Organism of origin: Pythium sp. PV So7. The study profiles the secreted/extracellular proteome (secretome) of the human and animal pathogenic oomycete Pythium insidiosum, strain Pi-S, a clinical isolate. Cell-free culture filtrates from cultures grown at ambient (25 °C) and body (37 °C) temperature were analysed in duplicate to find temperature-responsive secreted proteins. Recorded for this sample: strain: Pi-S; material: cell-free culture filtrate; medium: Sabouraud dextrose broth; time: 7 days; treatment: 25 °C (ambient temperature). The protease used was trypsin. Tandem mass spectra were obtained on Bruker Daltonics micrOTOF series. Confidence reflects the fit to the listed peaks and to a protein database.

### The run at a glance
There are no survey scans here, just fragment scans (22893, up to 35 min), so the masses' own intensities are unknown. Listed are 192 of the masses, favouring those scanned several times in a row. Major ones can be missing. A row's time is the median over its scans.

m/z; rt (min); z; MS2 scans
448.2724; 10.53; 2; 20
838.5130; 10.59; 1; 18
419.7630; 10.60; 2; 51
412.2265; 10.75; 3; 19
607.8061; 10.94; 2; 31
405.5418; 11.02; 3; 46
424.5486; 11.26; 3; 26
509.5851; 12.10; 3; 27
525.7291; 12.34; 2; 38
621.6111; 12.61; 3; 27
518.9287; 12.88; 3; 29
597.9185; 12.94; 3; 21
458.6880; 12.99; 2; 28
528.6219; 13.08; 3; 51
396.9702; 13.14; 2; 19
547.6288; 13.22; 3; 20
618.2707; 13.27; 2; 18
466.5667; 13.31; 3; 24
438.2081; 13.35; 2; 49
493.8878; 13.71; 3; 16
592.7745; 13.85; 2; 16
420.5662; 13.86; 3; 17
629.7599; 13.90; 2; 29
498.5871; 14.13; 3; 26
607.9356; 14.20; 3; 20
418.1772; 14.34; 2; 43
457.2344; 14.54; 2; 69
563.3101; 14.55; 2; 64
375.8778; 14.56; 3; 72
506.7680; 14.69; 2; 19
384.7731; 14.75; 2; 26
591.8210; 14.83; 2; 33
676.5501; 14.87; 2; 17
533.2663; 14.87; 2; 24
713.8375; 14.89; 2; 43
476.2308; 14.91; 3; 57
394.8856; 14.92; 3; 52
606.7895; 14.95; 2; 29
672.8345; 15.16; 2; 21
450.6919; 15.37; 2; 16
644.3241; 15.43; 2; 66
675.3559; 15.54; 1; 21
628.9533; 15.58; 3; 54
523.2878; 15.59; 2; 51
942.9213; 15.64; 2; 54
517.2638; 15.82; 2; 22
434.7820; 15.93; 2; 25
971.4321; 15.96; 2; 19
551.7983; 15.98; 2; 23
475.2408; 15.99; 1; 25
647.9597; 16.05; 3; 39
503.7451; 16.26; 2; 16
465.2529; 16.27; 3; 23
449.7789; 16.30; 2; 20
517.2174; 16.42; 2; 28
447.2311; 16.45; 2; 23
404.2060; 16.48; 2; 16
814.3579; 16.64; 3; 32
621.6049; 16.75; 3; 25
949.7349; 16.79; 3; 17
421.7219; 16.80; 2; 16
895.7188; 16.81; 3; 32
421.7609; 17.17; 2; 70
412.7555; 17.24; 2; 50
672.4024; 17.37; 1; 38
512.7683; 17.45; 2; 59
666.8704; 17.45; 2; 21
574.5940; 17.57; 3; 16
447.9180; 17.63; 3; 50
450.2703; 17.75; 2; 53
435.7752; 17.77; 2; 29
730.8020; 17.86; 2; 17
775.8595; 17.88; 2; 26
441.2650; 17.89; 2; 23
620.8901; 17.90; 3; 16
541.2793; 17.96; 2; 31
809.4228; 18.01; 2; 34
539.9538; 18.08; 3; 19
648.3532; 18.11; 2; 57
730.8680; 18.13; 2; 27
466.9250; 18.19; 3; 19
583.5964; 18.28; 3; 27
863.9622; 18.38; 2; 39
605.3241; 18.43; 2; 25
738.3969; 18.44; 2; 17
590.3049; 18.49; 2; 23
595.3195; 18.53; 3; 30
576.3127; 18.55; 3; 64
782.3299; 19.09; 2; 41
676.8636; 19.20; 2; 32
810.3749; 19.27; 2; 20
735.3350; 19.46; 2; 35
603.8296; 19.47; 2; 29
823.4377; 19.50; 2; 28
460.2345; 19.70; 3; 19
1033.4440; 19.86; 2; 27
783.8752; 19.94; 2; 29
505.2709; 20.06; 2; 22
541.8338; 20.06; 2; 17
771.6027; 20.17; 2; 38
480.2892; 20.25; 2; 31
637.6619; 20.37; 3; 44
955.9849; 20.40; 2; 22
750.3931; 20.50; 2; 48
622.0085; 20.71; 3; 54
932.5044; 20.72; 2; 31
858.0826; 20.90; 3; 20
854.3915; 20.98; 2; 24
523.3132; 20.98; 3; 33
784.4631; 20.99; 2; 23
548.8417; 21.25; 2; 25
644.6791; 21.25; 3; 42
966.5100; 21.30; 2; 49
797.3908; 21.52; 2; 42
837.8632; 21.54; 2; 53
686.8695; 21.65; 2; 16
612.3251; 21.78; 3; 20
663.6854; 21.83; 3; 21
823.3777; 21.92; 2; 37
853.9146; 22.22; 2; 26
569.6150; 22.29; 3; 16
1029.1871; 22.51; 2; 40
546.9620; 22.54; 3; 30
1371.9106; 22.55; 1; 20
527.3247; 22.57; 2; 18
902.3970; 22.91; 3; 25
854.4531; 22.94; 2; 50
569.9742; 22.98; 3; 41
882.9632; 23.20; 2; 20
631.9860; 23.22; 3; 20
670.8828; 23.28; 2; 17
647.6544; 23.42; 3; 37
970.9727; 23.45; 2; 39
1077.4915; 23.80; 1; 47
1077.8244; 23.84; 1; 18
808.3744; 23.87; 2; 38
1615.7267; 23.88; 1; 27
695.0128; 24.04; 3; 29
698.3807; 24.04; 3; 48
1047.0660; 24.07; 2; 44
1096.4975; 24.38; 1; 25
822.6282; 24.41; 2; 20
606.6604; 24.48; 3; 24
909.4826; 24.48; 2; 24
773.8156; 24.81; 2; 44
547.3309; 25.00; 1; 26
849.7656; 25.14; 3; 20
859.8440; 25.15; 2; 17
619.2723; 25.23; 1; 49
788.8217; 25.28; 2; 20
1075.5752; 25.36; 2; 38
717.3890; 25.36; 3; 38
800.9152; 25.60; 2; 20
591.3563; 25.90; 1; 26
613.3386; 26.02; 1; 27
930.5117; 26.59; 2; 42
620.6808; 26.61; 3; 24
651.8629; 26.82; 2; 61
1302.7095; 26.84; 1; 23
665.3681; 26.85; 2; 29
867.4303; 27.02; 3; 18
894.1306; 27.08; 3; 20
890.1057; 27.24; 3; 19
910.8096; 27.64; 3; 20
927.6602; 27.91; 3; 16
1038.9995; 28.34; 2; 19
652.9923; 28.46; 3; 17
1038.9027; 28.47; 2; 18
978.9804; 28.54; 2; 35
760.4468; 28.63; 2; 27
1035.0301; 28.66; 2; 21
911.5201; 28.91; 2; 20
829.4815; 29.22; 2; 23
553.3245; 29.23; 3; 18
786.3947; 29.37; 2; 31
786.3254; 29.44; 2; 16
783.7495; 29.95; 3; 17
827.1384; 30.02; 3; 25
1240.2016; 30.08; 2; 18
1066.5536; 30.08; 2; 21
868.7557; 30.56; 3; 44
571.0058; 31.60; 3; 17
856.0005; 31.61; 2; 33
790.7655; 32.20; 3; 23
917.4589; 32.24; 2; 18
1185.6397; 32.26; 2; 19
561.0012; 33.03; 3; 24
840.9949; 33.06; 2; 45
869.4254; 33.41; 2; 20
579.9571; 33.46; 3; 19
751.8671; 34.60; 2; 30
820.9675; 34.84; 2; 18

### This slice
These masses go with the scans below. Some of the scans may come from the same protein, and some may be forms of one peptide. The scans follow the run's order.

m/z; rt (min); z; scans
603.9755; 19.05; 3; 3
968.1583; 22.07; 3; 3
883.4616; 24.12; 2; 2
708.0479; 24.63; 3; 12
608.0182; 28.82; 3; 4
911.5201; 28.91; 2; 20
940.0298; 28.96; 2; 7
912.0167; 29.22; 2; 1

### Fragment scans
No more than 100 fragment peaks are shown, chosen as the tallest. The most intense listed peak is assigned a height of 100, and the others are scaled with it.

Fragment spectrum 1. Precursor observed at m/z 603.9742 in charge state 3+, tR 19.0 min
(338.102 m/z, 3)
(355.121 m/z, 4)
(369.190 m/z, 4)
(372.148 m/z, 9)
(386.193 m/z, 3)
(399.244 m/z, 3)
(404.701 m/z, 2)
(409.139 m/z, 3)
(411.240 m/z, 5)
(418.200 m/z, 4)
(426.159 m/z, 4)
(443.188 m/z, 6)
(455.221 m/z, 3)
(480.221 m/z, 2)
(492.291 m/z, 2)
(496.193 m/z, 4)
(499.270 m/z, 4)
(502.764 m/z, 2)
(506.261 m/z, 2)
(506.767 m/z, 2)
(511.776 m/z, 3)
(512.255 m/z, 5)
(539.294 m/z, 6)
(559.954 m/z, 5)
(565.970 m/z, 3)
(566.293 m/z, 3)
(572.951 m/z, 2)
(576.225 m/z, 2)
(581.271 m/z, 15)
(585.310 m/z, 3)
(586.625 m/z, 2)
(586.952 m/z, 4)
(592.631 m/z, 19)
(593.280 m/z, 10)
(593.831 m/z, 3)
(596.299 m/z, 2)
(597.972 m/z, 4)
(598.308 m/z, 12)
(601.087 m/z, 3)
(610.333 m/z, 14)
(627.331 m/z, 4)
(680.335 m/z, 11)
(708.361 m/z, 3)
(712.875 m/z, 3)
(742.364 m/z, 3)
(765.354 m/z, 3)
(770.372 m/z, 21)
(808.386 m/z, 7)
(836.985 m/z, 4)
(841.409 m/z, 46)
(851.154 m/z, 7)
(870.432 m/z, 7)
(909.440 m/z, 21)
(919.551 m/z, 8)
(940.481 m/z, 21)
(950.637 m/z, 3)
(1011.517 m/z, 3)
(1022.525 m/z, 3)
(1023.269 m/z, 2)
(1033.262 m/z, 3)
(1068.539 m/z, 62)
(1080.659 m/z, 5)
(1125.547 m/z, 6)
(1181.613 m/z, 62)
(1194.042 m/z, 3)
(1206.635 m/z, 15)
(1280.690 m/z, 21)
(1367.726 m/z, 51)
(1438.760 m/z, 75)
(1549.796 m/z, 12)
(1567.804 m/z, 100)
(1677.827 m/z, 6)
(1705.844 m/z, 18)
Annotated peaks:
ion	m/z
y3 +HVR	411.240
y5 +AQ	610.333
y6 +C[+57.0215]	770.372
y7 +A	841.409
y8 +V	940.481
y9 +A	1011.517
y9^2	506.261
y10 +G	1068.539
y11 +L	1181.613
y12 +V	1280.690
y13 +S	1367.726
y14 +A	1438.760
y15 +E	1567.804
b3 +NQE	372.148
b4 +A	443.188
b7 +SVL	742.364
b9 +GA	870.432
y15-H2O	1549.796
y16-H2O	1677.827
b3-NH3	355.121
b4-NH3	426.159
b11-H2O	1022.525
parent-H2O^3	597.972
y9^2 isotope	506.767
Rank 1: NQEASVLGAVAC[+57.0215]AQHVR - 99%
From: fructose-bisphosphate aldolase (P43SY_000986, A0AAD5M1U4, Pythium insidiosum)

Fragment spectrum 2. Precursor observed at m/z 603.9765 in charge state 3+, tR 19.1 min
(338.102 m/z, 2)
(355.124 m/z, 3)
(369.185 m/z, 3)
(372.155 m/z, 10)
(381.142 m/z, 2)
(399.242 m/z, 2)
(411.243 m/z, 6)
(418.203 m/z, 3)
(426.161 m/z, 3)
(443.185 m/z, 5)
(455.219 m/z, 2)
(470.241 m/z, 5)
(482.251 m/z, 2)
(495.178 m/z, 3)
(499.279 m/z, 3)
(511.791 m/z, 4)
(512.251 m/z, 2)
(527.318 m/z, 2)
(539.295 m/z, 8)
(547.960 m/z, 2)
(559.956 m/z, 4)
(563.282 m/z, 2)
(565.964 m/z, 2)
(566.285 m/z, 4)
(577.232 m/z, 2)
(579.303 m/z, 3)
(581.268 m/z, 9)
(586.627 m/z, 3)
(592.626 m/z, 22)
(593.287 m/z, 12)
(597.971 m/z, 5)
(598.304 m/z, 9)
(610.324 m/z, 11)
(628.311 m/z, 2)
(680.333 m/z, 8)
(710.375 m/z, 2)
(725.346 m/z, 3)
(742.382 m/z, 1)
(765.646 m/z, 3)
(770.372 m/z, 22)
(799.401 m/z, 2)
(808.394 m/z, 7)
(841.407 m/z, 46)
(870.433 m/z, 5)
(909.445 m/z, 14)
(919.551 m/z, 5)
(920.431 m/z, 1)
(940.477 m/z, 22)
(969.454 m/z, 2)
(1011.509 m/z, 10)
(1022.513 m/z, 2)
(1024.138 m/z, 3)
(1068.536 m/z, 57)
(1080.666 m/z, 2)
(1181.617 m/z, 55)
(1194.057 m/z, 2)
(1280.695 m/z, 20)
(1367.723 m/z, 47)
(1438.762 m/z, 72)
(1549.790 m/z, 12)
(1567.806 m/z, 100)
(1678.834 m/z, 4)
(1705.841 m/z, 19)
Same precursor as scan 1 and at about the same time. Recurring here: that scan's y8, y9, y10, y11, y12, y13, y14 and y15.
Annotated peaks:
ion	m/z
y3 +HVR	411.243
y4 +Q	539.295
y6 +C[+57.0215]A	770.372
y7 +A	841.407
y8 +V	940.477
y9 +A	1011.509
y10 +G	1068.536
y11 +L	1181.617
y12 +V	1280.695
y13 +S	1367.723
y14 +A	1438.762
y15 +E	1567.806
b3 +NQE	372.155
b4 +A	443.185
b7 +SVL	742.382
b8 +G	799.401
b9 +A	870.433
y15-H2O	1549.790
y16-NH3	1678.834
b3-NH3	355.124
b4-NH3	426.161
b7-NH3	725.346
b11-H2O	1022.513
parent-H2O^3	597.971
parent-NH3^3	598.304
Rank 1: NQEASVLGAVAC[+57.0215]AQHVR - 99%
From: fructose-bisphosphate aldolase (P43SY_000986, A0AAD5M1U4, Pythium insidiosum)
Likely also present: ALITQVYDGAR (2+), giving y4 418.203, b5 527.318, y5 581.268, y6 680.333, y7 808.394, y8 909.445

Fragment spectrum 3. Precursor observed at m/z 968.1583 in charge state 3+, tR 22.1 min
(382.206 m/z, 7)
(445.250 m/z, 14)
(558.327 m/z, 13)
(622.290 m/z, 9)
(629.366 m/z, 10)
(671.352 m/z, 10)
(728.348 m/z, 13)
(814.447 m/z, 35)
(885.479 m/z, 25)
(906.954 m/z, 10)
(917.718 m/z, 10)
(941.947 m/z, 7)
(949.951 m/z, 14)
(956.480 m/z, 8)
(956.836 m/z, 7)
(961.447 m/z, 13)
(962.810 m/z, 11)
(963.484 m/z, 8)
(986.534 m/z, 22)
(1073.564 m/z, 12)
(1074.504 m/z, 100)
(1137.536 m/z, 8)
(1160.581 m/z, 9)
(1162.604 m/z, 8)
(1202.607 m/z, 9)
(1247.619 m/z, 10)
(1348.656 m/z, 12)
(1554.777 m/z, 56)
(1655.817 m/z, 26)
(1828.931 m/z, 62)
Annotated peaks:
ion	m/z
y4	445.250
y5 +L	558.327
y6 +A	629.366
y8 +NA	814.447
y9 +A	885.479
y10 +T	986.534
y11 +S	1073.564
y12 +S	1160.581
y13 +S	1247.619
y14 +T	1348.656
y19	1828.931
b9	1074.504
b13^2	728.348
b14 +V	1554.777
b15 +T	1655.817
b22^2	1137.536
b18-H2O^2	949.951
int(PAVN)	382.206
Rank 1: YAQEHNFAIPAVNVTSSSTANAALQAAR - 90%
From: fructose-bisphosphate aldolase (P43SY_000986, A0AAD5M1U4, Pythium insidiosum)

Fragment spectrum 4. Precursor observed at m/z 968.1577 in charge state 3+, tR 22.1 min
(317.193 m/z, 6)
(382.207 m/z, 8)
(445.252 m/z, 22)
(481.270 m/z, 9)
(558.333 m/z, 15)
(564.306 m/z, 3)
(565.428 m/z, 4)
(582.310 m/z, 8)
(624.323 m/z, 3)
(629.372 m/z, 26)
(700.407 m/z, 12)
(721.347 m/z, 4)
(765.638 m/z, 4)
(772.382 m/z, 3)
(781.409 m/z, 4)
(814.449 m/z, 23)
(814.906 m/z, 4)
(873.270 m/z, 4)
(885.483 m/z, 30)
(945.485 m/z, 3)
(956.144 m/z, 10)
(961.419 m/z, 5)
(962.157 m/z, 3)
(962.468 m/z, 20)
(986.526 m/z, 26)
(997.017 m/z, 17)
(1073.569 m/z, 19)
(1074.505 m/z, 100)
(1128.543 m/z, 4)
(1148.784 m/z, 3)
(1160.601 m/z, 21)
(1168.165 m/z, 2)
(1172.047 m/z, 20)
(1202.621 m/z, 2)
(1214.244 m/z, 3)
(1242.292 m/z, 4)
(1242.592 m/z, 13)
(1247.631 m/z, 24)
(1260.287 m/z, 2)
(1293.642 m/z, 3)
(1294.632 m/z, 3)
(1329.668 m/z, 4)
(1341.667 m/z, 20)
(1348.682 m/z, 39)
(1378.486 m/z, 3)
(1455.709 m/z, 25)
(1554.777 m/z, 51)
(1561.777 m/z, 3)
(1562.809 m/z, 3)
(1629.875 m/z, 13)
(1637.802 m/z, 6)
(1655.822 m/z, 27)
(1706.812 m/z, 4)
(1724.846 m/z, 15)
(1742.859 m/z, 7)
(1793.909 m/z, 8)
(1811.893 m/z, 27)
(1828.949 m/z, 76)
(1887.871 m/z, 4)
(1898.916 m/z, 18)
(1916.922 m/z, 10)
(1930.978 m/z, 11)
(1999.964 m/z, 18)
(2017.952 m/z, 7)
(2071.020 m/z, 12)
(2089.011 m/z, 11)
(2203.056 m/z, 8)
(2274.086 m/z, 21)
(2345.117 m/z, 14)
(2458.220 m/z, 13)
Same precursor as scan 3 and at about the same time. Recurring here: that scan's y8, y9, y10, y11, y12, y13, y14 and y19.
Annotated peaks:
ion	m/z
y3 +AAR	317.193
y4 +Q	445.252
y5 +L	558.333
y6 +A	629.372
y7 +A	700.407
y8 +N	814.449
y9 +A	885.483
y10 +T	986.526
y11 +S	1073.569
y12 +S	1160.601
y13 +S	1247.631
y13^2	624.323
y14 +T	1348.682
y16 +NV	1561.777
y16^2	781.409
y19 +PAV	1828.949
b8	961.419
b9 +I	1074.505
b11 +PA	1242.592
b12 +V	1341.667
b13 +N	1455.709
b14 +V	1554.777
b15 +T	1655.822
b16 +S	1742.859
b18 +SS	1916.922
b19 +T	2017.952
b20 +A	2089.011
b21 +N	2203.056
b22 +A	2274.086
b23 +A	2345.117
b24 +L	2458.220
b25^2 +Q	1293.642
y16-H2O^2	772.382
b15-H2O	1637.802
b16-H2O	1724.846
b17-H2O	1811.893
b18-H2O	1898.916
b19-H2O	1999.964
b20-H2O	2071.020
b22-H2O^2	1128.543
parent-H2O^3	962.157
parent-NH3^3	962.468
int(PAVN)	382.207
Rank 1: YAQEHNFAIPAVNVTSSSTANAALQAAR - 99%
From: fructose-bisphosphate aldolase (P43SY_000986, A0AAD5M1U4, Pythium insidiosum)

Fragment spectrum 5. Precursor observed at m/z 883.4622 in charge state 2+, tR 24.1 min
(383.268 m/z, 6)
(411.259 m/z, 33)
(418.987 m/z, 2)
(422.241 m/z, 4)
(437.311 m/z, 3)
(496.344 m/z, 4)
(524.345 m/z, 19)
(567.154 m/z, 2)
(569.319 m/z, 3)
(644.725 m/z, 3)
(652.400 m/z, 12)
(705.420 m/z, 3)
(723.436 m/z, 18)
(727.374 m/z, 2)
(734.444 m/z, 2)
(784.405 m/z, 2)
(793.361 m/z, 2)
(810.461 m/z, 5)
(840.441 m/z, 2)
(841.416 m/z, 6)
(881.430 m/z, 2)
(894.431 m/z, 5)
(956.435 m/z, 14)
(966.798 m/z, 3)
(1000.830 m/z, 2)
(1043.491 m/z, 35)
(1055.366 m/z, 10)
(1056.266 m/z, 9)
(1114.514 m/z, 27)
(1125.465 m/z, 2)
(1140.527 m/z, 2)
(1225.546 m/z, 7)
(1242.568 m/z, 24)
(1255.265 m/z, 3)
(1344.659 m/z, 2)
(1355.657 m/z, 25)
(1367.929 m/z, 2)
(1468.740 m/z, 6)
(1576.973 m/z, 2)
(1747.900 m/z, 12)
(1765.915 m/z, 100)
Annotated peaks:
ion	m/z
y4	422.241
y7 +SAF	727.374
y8 +G	784.405
y9 +G	841.416
y10 +N[+0.9840]	956.435
y11 +S	1043.491
y12 +A	1114.514
y13 +Q	1242.568
y14 +I	1355.657
y15 +I	1468.740
b4	411.259
b5 +I	524.345
b6 +Q	652.400
b7 +A	723.436
b8 +S	810.461
b14	1344.659
y13-NH3	1225.546
b7-H2O	705.420
parent	1765.915
int(PIII)	437.311
Rank 1: SPIIIQASN[+0.9840]GGSAFFAGK - 99%
From: fructose-bisphosphate aldolase (P43SY_000986, A0AAD5M1U4, Pythium insidiosum)

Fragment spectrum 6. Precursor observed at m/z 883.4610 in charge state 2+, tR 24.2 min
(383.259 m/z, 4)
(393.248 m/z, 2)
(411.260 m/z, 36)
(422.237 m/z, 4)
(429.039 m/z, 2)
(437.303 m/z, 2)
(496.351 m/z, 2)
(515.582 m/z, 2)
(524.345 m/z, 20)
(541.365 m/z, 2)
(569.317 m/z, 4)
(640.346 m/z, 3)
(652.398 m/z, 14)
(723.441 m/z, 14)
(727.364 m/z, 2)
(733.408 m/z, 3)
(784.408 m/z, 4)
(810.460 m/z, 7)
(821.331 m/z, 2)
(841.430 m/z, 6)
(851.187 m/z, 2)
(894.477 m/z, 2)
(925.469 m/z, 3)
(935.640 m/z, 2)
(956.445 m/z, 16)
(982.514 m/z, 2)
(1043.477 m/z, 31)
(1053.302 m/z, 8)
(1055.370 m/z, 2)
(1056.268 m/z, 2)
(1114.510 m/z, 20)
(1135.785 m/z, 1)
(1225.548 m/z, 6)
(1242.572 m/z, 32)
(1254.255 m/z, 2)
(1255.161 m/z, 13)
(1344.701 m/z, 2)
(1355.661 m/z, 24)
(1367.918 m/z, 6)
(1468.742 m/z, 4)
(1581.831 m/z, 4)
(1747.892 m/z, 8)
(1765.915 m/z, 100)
Same precursor as scan 5 and at about the same time. The peaks in common include scan 5's y8, y9, y10, y11, y12, y13, y14 and y15.
Annotated peaks:
ion	m/z
y4	422.237
y5 +F	569.317
y6 +A	640.346
y7 +S	727.364
y8 +G	784.408
y9 +G	841.430
y10 +N[+0.9840]	956.445
y11 +S	1043.477
y12 +A	1114.510
y13 +Q	1242.572
y14 +I	1355.661
y15 +I	1468.742
y16 +I	1581.831
b4	411.260
b5 +I	524.345
b6 +Q	652.398
b7 +A	723.441
b8 +S	810.460
b10 +N[+0.9840]G	982.514
b14	1344.701
y13-NH3	1225.548
b4-H2O	393.248
a5	496.351
parent	1765.915
Rank 1: SPIIIQASN[+0.9840]GGSAFFAGK - 99%
From: fructose-bisphosphate aldolase (P43SY_000986, A0AAD5M1U4, Pythium insidiosum)

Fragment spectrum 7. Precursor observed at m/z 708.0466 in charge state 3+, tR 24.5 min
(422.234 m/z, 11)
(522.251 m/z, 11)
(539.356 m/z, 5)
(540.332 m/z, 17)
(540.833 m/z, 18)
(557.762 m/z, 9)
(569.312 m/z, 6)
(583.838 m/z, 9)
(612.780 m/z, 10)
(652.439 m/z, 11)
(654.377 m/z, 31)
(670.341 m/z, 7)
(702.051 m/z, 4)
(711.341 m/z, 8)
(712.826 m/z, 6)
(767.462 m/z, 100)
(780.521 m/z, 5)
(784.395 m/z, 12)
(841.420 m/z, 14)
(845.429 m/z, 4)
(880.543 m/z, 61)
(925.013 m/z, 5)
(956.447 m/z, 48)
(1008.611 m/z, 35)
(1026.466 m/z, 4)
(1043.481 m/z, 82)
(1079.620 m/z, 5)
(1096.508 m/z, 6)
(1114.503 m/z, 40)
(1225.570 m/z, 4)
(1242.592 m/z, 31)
Against scan 5, the neutral mass is about 356.21 Da heavier. Recurring here: that scan's y4, y8, y9, y10, y11, y12 and y13. Shifted by that mass: scan 5's b4 to 767.462 (b7 here), b5 to 880.543 (b8 here), b6 to 1008.611 (b9 here).
Annotated peaks:
ion	m/z
y4	422.234
y5 +F	569.312
y8 +GSA	784.395
y9 +G	841.420
y10 +N[+0.9840]	956.447
y11 +S	1043.481
y11^2	522.251
y12 +A	1114.503
y12^2	557.762
y13 +Q	1242.592
b6	654.377
b7 +I	767.462
b8 +I	880.543
b9 +Q	1008.611
b10^2 +A	540.332
b11^2 +S	583.838
y11-NH3	1026.466
y12-H2O	1096.508
y13-NH3	1225.570
y13-H2O^2	612.780
parent-H2O^3	702.051
b10^2 isotope	540.833
Rank 1: DIKSPIIIQASN[+0.9840]GGSAFFAGK - 99%
From: fructose-bisphosphate aldolase (P43SY_000986, A0AAD5M1U4, Pythium insidiosum)

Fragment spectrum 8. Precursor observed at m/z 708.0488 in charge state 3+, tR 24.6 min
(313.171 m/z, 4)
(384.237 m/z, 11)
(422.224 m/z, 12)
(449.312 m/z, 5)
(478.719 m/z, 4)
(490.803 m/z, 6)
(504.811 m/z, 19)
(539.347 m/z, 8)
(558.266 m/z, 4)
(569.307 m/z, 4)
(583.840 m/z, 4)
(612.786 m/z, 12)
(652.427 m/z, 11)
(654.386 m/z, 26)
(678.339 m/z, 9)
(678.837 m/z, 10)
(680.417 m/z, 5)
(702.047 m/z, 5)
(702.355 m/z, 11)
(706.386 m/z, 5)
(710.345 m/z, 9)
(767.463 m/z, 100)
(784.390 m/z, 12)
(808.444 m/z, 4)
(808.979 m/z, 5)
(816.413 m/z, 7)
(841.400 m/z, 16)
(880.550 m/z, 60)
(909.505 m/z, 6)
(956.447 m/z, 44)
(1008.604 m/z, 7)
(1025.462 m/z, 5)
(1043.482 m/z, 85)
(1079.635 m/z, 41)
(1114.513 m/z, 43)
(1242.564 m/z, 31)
Same precursor as scan 7 and at about the same time. Recurring here: scan 7's b8, b9, b11^2, y5, y8, y10, y11 and y12.
Annotated peaks:
ion	m/z
y5	569.307
y8 +GSA	784.390
y10 +N[+0.9840]G	956.447
y10^2	478.719
y11 +S	1043.482
y12 +A	1114.513
y13 +Q	1242.564
y14^2 +I	678.339
b6	654.386
b7 +I	767.463
b7^2	384.237
b8 +I	880.550
b9 +Q	1008.604
b9^2	504.811
b10 +A	1079.635
b11^2 +S	583.840
y7-NH3	710.345
y11-H2O	1025.462
y13-H2O^2	612.786
parent-H2O^3	702.047
parent-NH3^3	702.355
y14^2 isotope	678.837
Rank 1: DIKSPIIIQASN[+0.9840]GGSAFFAGK - 85% / none of these - 15%
From: fructose-bisphosphate aldolase (P43SY_000986, A0AAD5M1U4, Pythium insidiosum)

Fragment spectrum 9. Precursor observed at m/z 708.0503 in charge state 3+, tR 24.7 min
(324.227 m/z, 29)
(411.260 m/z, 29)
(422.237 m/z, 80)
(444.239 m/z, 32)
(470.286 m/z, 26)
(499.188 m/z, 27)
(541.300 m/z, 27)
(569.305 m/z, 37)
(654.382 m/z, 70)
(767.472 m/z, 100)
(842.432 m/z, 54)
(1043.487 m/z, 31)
The same precursor as scan 8 and at about the same time. The peaks in common include that scan's b6, b7, y5 and y11.
Annotated peaks:
ion	m/z
y4	422.237
y5 +F	569.305
y11	1043.487
b4	444.239
b5 +P	541.300
b6 +I	654.382
b7 +I	767.472
b17-NH3^2	842.432
int(PII)	324.227
int(SPII)	411.260
Rank 1: DIKSPIIIQASN[+0.9840]GGSAFFAGK - 80% / DIKSPIIIQASNGGSAFFAGK as its M+1 isotope - 5%
From: fructose-bisphosphate aldolase (P43SY_000986, A0AAD5M1U4, Pythium insidiosum)

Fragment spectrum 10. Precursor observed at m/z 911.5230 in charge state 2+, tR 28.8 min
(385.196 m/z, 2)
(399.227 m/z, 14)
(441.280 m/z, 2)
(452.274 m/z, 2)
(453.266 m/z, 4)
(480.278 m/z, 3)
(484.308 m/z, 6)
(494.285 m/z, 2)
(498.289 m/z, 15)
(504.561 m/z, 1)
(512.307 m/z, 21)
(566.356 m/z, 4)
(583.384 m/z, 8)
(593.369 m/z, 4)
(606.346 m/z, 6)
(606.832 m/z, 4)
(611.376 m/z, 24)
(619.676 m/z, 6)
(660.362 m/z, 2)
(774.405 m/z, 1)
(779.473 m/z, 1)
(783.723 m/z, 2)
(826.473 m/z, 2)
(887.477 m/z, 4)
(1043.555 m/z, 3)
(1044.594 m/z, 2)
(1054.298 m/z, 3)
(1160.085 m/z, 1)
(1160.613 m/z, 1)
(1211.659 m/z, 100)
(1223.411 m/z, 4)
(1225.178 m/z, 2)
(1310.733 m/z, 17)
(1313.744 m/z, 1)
Annotated peaks:
ion	m/z
y6	660.362
y7 +N	774.405
y8 +L	887.477
y10 +GV	1043.555
y12 +PA	1211.659
y12^2	606.346
y13 +V	1310.733
y16^2 +LDI	826.473
b4	399.227
b5 +I	512.307
b6 +V	611.376
b8 +PA	779.473
b6-H2O	593.369
a6	583.384
Rank 1: GLLDIVPAGVLNGEDVIK - 90%
From: fructose-bisphosphate aldolase (P43SY_000986, A0AAD5M1U4, Pythium insidiosum)

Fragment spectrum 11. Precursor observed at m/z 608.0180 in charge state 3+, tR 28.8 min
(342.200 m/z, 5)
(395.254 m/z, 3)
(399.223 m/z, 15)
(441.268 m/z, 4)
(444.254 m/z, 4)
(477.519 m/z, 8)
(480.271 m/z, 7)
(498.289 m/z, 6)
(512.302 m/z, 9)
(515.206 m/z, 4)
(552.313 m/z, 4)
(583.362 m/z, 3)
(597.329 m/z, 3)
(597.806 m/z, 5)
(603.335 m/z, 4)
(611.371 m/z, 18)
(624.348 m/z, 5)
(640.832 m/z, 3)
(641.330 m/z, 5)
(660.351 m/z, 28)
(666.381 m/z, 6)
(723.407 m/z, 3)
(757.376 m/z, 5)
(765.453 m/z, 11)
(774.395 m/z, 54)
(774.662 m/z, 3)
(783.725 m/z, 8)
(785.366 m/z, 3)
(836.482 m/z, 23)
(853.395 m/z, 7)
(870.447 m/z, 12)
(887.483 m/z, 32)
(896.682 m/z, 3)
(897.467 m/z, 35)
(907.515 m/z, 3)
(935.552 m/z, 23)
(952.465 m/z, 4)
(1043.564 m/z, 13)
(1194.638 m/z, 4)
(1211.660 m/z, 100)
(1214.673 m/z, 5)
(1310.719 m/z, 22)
Same neutral mass as scan 10, at another charge and at about the same time. Shared peaks include that scan's b5, b6, y6, y7, y8, y10, y12 and y13.
Annotated peaks:
ion	m/z
y5	603.335
y6 +G	660.351
y7 +N	774.395
y8 +L	887.483
y10 +GV	1043.564
y12 +PA	1211.660
y13 +V	1310.719
b4	399.223
b5 +I	512.302
b6 +V	611.371
b9 +PAG	836.482
b10 +V	935.552
y7-NH3	757.376
y8-NH3	870.447
y12-NH3	1194.638
y12-H2O^2	597.329
int(LLD)	342.200
int(LDIV)	441.268
int(PAGVLN)	552.313
Rank 1: GLLDIVPAGVLNGEDVIK - 99%
From: fructose-bisphosphate aldolase (P43SY_000986, A0AAD5M1U4, Pythium insidiosum)

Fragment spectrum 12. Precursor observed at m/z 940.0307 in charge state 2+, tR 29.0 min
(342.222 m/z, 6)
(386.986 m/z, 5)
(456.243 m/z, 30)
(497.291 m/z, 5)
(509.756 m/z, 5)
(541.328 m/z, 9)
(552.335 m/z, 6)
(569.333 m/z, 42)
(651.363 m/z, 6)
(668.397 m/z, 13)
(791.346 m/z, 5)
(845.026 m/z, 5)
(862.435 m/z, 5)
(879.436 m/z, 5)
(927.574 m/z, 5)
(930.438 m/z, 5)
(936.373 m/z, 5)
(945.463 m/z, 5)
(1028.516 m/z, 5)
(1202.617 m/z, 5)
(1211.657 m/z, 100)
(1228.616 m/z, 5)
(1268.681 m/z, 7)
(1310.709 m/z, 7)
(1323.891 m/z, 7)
Annotated peaks:
ion	m/z
y12	1211.657
y13 +V	1310.709
b4	456.243
b5 +I	569.333
b6 +V	668.397
a5	541.328
Rank 1: [+57.0215]-GLLDIVPAGVLNGEDVIK - 35% / none of these - 65%
From: fructose-bisphosphate aldolase (P43SY_000986, A0AAD5M1U4, Pythium insidiosum), if the peptide is right

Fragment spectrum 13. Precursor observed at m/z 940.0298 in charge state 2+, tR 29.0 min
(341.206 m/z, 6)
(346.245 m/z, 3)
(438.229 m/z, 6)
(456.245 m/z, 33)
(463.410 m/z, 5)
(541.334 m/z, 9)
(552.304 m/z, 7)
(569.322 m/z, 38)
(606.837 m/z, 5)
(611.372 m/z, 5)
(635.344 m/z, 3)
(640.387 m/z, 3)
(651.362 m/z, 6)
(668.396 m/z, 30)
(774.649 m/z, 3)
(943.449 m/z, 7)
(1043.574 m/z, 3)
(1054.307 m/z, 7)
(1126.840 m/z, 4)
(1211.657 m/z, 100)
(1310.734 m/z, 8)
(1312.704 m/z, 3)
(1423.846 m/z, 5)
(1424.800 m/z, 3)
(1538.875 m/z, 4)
Annotated peaks:
ion	m/z
y10	1043.574
y12 +PA	1211.657
y13 +V	1310.734
b4	456.245
b5 +I	569.322
b6 +V	668.396
b4-H2O	438.229
a5	541.334
Rank 1: [+57.0215]-GLLDIVPAGVLNGEDVIK - 35% / none of these - 65%
From: fructose-bisphosphate aldolase (P43SY_000986, A0AAD5M1U4, Pythium insidiosum), if the peptide is right

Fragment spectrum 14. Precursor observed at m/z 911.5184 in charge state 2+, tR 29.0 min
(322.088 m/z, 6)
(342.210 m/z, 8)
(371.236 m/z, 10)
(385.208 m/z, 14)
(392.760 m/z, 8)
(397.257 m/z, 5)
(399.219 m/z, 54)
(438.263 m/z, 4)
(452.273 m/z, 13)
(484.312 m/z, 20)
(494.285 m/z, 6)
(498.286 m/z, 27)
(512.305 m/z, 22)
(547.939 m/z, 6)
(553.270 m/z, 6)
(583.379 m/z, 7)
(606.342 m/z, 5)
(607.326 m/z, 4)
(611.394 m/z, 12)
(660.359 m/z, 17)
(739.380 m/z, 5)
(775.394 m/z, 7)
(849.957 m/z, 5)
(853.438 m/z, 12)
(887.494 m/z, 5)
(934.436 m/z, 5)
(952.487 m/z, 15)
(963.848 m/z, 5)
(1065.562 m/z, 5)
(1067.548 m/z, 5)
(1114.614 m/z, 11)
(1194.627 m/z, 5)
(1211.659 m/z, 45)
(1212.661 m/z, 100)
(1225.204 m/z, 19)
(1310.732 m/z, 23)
The same precursor as scan 10 and at about the same time. The peaks in common include that scan's b4, b5, y6, y8, y12, y12^2 and y13.
Annotated peaks:
ion	m/z
y6	660.359
y8 +LN	887.494
y11 +AGV	1114.614
y12 +P	1211.659
y12^2	606.342
y13 +V	1310.732
b4	399.219
b5 +I	512.305
y12-NH3	1194.627
a5	484.312
Rank 1: GLLDIVPAGVLNGEDVIK - 90%
From: fructose-bisphosphate aldolase (P43SY_000986, A0AAD5M1U4, Pythium insidiosum)

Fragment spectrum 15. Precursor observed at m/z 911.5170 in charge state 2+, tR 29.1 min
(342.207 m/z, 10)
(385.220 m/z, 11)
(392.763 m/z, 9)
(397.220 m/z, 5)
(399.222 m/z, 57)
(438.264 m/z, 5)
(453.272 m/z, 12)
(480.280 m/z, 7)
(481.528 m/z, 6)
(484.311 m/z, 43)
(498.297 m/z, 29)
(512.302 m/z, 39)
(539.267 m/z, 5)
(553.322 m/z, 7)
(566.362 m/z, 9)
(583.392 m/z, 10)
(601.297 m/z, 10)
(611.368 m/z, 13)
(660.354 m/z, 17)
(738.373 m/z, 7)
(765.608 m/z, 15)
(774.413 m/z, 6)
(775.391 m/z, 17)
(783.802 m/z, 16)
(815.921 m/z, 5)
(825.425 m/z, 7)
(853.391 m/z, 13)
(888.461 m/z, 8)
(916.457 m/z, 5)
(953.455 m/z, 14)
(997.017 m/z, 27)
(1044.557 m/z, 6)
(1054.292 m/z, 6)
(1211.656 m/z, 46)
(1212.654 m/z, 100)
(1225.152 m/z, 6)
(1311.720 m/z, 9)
The same precursor as scan 14 and at about the same time. Shared peaks include scan 14's b4, b5, y6 and y12.
Annotated peaks:
ion	m/z
y6	660.354
y7 +N	774.413
y12	1211.656
b4	399.222
b5 +I	512.302
b6 +V	611.368
a5	484.311
Rank 1: GLLDIVPAGVLNGEDVIK - 80% / none of these - 20%
From: fructose-bisphosphate aldolase (P43SY_000986, A0AAD5M1U4, Pythium insidiosum), if the peptide is right

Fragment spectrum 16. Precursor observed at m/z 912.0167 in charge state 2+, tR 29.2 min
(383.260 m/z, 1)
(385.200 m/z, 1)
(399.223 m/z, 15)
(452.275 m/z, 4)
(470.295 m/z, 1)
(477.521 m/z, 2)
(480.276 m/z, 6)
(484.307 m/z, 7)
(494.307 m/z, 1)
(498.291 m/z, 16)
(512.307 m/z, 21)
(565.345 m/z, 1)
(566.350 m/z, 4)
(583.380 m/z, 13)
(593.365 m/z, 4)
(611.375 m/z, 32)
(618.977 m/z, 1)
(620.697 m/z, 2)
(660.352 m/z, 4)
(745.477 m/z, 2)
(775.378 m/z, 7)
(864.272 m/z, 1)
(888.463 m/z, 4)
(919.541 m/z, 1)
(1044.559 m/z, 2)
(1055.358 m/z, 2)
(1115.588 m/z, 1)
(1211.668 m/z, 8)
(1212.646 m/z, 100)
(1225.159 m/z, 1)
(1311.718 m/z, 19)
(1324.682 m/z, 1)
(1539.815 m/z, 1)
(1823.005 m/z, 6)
Relative to scan 11, the neutral mass is about 0.99 Da heavier. Shared peaks include scan 11's b4, b5, b6 and y6. Moved by the same mass: that scan's y7 to 775.378, y8 to 888.463, y10 to 1044.559, y12 to 1212.646, y13 to 1311.718.
Annotated peaks:
ion	m/z
y6	660.352
y7 +N[+0.9840]	775.378
y8 +L	888.463
y10 +GV	1044.559
y11 +A	1115.588
y12 +P	1212.646
y13 +V	1311.718
y15 +DI	1539.815
b4	399.223
b5 +I	512.307
b6 +V	611.375
b6-H2O	593.365
a6	583.380
parent	1823.005
Rank 1: GLLDIVPAGVLN[+0.9840]GEDVIK - 98%
From: fructose-bisphosphate aldolase (P43SY_000986, A0AAD5M1U4, Pythium insidiosum)

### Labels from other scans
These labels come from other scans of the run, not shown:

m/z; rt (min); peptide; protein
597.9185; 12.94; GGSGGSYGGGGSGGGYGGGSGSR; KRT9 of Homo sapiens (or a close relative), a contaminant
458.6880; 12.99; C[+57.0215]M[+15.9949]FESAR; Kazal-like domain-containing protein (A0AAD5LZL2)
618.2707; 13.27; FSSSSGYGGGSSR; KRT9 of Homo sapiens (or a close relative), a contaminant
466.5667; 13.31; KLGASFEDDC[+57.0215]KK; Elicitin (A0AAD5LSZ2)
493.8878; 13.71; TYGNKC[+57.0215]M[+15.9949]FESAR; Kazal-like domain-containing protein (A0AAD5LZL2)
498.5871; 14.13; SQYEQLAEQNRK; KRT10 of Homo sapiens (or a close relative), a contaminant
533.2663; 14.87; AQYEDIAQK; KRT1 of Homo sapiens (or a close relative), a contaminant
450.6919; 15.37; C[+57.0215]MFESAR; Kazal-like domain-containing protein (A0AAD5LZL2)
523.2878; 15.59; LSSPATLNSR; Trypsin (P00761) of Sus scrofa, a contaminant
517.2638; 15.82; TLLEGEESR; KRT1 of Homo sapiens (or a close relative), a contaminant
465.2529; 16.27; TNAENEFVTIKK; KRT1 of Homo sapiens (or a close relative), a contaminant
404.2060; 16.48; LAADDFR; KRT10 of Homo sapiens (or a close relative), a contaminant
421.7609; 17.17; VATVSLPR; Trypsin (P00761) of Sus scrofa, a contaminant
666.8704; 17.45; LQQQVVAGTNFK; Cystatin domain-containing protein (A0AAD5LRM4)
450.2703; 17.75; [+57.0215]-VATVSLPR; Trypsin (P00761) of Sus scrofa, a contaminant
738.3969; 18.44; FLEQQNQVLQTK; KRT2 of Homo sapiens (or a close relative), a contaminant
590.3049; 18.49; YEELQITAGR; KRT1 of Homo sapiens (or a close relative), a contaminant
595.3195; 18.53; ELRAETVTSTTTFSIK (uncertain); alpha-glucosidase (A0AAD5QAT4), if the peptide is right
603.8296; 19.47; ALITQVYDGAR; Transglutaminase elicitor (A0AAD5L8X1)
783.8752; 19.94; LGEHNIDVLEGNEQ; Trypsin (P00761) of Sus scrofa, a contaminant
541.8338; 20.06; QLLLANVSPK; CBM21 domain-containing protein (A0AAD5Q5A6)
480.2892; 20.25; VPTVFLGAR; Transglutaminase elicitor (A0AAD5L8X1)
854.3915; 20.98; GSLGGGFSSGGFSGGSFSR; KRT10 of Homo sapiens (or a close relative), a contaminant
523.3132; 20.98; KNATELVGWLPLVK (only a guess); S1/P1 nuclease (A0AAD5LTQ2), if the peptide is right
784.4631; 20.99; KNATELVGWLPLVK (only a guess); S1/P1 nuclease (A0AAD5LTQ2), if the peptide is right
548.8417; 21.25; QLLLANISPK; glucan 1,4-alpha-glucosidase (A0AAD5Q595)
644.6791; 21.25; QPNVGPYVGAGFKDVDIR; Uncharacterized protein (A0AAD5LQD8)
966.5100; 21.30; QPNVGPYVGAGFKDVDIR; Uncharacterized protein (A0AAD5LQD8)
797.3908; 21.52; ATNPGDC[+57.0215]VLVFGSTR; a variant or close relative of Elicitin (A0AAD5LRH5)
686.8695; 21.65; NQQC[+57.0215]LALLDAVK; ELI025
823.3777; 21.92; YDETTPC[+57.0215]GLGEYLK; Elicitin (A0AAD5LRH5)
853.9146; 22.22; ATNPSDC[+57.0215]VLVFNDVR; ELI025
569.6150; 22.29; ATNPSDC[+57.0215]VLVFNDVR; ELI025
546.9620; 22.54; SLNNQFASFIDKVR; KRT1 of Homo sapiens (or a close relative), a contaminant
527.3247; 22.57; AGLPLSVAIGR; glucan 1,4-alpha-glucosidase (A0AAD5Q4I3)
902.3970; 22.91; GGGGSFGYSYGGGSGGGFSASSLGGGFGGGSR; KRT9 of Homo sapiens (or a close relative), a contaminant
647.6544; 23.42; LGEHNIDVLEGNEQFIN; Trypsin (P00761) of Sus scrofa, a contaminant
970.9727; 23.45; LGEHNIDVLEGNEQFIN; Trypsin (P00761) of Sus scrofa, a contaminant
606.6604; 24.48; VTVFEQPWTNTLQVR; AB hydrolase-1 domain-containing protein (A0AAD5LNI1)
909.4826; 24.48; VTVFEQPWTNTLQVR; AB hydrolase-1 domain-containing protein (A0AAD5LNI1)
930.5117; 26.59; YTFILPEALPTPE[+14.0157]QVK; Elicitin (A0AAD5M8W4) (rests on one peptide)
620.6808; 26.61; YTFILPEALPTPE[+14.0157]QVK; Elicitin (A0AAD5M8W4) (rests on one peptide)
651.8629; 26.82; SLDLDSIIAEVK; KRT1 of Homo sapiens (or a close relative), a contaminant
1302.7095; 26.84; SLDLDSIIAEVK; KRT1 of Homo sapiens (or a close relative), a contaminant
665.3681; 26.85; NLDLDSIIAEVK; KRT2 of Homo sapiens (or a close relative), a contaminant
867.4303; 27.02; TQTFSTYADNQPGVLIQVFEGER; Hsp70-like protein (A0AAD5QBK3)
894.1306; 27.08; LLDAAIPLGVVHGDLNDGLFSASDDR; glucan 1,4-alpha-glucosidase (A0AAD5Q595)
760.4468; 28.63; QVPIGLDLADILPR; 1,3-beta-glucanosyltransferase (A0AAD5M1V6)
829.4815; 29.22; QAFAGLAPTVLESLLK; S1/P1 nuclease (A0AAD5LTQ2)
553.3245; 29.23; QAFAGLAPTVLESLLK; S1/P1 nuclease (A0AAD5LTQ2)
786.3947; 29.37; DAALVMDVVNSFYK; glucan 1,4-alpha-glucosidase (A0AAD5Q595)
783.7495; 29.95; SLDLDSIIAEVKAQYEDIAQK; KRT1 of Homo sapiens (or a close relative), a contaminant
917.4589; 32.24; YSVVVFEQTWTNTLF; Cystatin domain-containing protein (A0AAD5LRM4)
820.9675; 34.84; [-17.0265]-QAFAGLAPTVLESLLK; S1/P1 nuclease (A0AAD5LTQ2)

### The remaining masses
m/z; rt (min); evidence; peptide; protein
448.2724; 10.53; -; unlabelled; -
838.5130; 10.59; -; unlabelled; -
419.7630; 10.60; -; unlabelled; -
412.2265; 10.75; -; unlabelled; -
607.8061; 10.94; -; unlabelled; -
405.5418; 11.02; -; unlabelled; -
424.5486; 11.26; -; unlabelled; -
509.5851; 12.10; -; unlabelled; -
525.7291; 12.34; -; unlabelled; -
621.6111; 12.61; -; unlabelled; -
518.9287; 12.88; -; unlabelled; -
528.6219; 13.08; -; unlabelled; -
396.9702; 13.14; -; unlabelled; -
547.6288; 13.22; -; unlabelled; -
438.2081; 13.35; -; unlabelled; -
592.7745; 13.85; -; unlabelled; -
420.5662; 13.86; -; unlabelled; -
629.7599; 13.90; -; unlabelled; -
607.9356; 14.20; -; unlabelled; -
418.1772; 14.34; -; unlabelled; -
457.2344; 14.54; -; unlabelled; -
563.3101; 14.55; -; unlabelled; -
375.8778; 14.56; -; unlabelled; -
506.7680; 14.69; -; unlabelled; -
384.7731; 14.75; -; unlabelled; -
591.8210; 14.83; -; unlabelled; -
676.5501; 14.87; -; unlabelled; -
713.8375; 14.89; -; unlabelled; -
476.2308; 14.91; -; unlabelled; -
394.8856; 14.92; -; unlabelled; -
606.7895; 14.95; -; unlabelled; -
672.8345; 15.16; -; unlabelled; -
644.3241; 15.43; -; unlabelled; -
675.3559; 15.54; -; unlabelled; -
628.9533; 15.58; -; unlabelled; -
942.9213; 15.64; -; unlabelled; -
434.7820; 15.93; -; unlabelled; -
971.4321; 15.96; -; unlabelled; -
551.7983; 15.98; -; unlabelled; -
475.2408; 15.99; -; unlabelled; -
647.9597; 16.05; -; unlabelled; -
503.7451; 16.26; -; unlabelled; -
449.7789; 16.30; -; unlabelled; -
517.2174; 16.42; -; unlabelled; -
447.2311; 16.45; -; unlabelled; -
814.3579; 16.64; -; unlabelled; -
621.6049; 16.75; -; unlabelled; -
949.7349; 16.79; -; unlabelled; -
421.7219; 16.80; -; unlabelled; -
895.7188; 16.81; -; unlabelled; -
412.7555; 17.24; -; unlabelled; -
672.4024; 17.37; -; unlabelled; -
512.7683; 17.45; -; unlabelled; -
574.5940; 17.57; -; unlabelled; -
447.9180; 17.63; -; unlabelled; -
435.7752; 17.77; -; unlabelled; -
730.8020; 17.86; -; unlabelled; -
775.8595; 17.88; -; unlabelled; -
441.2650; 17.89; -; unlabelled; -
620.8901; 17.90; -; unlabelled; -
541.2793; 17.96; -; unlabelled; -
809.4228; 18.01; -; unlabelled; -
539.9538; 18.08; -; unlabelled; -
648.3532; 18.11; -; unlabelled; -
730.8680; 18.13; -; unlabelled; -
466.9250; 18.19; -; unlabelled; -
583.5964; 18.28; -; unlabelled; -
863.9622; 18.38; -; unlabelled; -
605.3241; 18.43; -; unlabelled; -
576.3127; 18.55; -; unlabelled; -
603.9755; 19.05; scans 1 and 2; NQEASVLGAVAC[+57.0215]AQHVR; fructose-bisphosphate aldolase (A0AAD5M1U4)
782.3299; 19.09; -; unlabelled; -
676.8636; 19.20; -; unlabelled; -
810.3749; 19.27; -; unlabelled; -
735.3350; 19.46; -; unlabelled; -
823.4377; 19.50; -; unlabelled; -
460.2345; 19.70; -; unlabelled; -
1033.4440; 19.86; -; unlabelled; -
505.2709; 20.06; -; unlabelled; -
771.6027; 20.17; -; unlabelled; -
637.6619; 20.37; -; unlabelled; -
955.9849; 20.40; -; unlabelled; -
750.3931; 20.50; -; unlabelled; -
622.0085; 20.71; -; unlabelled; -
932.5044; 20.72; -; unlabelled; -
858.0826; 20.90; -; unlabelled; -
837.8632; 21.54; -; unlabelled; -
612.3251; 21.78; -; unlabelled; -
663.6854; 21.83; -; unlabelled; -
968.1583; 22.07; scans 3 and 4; YAQEHNFAIPAVNVTSSSTANAALQAAR; fructose-bisphosphate aldolase (A0AAD5M1U4)
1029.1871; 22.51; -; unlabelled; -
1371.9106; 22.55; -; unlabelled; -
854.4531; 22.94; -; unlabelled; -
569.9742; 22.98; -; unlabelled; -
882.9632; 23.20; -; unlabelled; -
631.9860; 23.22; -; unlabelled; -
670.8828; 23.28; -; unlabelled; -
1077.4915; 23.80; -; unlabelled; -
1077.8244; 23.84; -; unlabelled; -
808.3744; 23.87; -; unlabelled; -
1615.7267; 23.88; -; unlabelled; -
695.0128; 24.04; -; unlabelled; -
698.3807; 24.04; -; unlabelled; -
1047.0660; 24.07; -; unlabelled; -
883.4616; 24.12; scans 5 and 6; SPIIIQASN[+0.9840]GGSAFFAGK; fructose-bisphosphate aldolase (A0AAD5M1U4)
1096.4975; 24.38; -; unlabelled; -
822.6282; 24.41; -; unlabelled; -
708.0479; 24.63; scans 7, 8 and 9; DIKSPIIIQASN[+0.9840]GGSAFFAGK; fructose-bisphosphate aldolase (A0AAD5M1U4)
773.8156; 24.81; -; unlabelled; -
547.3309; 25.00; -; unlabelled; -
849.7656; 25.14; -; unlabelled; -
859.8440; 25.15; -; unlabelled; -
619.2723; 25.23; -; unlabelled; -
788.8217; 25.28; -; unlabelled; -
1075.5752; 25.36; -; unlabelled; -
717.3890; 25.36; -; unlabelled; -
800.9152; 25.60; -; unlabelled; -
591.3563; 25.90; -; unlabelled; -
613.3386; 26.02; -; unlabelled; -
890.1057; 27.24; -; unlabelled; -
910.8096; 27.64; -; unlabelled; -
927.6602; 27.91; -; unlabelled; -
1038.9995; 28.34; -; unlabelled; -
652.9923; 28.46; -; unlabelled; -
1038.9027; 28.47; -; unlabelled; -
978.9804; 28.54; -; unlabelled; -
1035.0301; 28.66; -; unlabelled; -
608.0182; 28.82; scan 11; GLLDIVPAGVLNGEDVIK; fructose-bisphosphate aldolase (A0AAD5M1U4)
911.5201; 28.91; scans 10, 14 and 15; GLLDIVPAGVLNGEDVIK; fructose-bisphosphate aldolase (A0AAD5M1U4)
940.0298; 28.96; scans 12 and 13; [+57.0215]-GLLDIVPAGVLNGEDVIK (only a guess); fructose-bisphosphate aldolase (A0AAD5M1U4), if the peptide is right
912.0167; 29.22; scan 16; GLLDIVPAGVLN[+0.9840]GEDVIK; fructose-bisphosphate aldolase (A0AAD5M1U4)
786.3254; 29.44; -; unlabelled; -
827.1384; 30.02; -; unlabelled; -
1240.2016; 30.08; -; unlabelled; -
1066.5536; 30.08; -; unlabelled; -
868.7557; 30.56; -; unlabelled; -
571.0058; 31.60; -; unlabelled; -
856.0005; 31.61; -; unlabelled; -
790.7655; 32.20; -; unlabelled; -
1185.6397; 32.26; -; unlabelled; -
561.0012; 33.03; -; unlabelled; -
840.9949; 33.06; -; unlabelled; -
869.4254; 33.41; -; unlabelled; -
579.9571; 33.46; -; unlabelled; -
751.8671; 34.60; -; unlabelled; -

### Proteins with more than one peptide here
- Scans 1, 2, 3, 4, 5, 6, 7, 8, 9, 10, 11, 14 and 16: 5 peptides of fructose-bisphosphate aldolase (P43SY_000986, A0AAD5M1U4, Pythium insidiosum). These scans cover residues 2-19, 23-71 and 77-93 of its 821 residues. Scans 12, 13 and 15 may belong here too.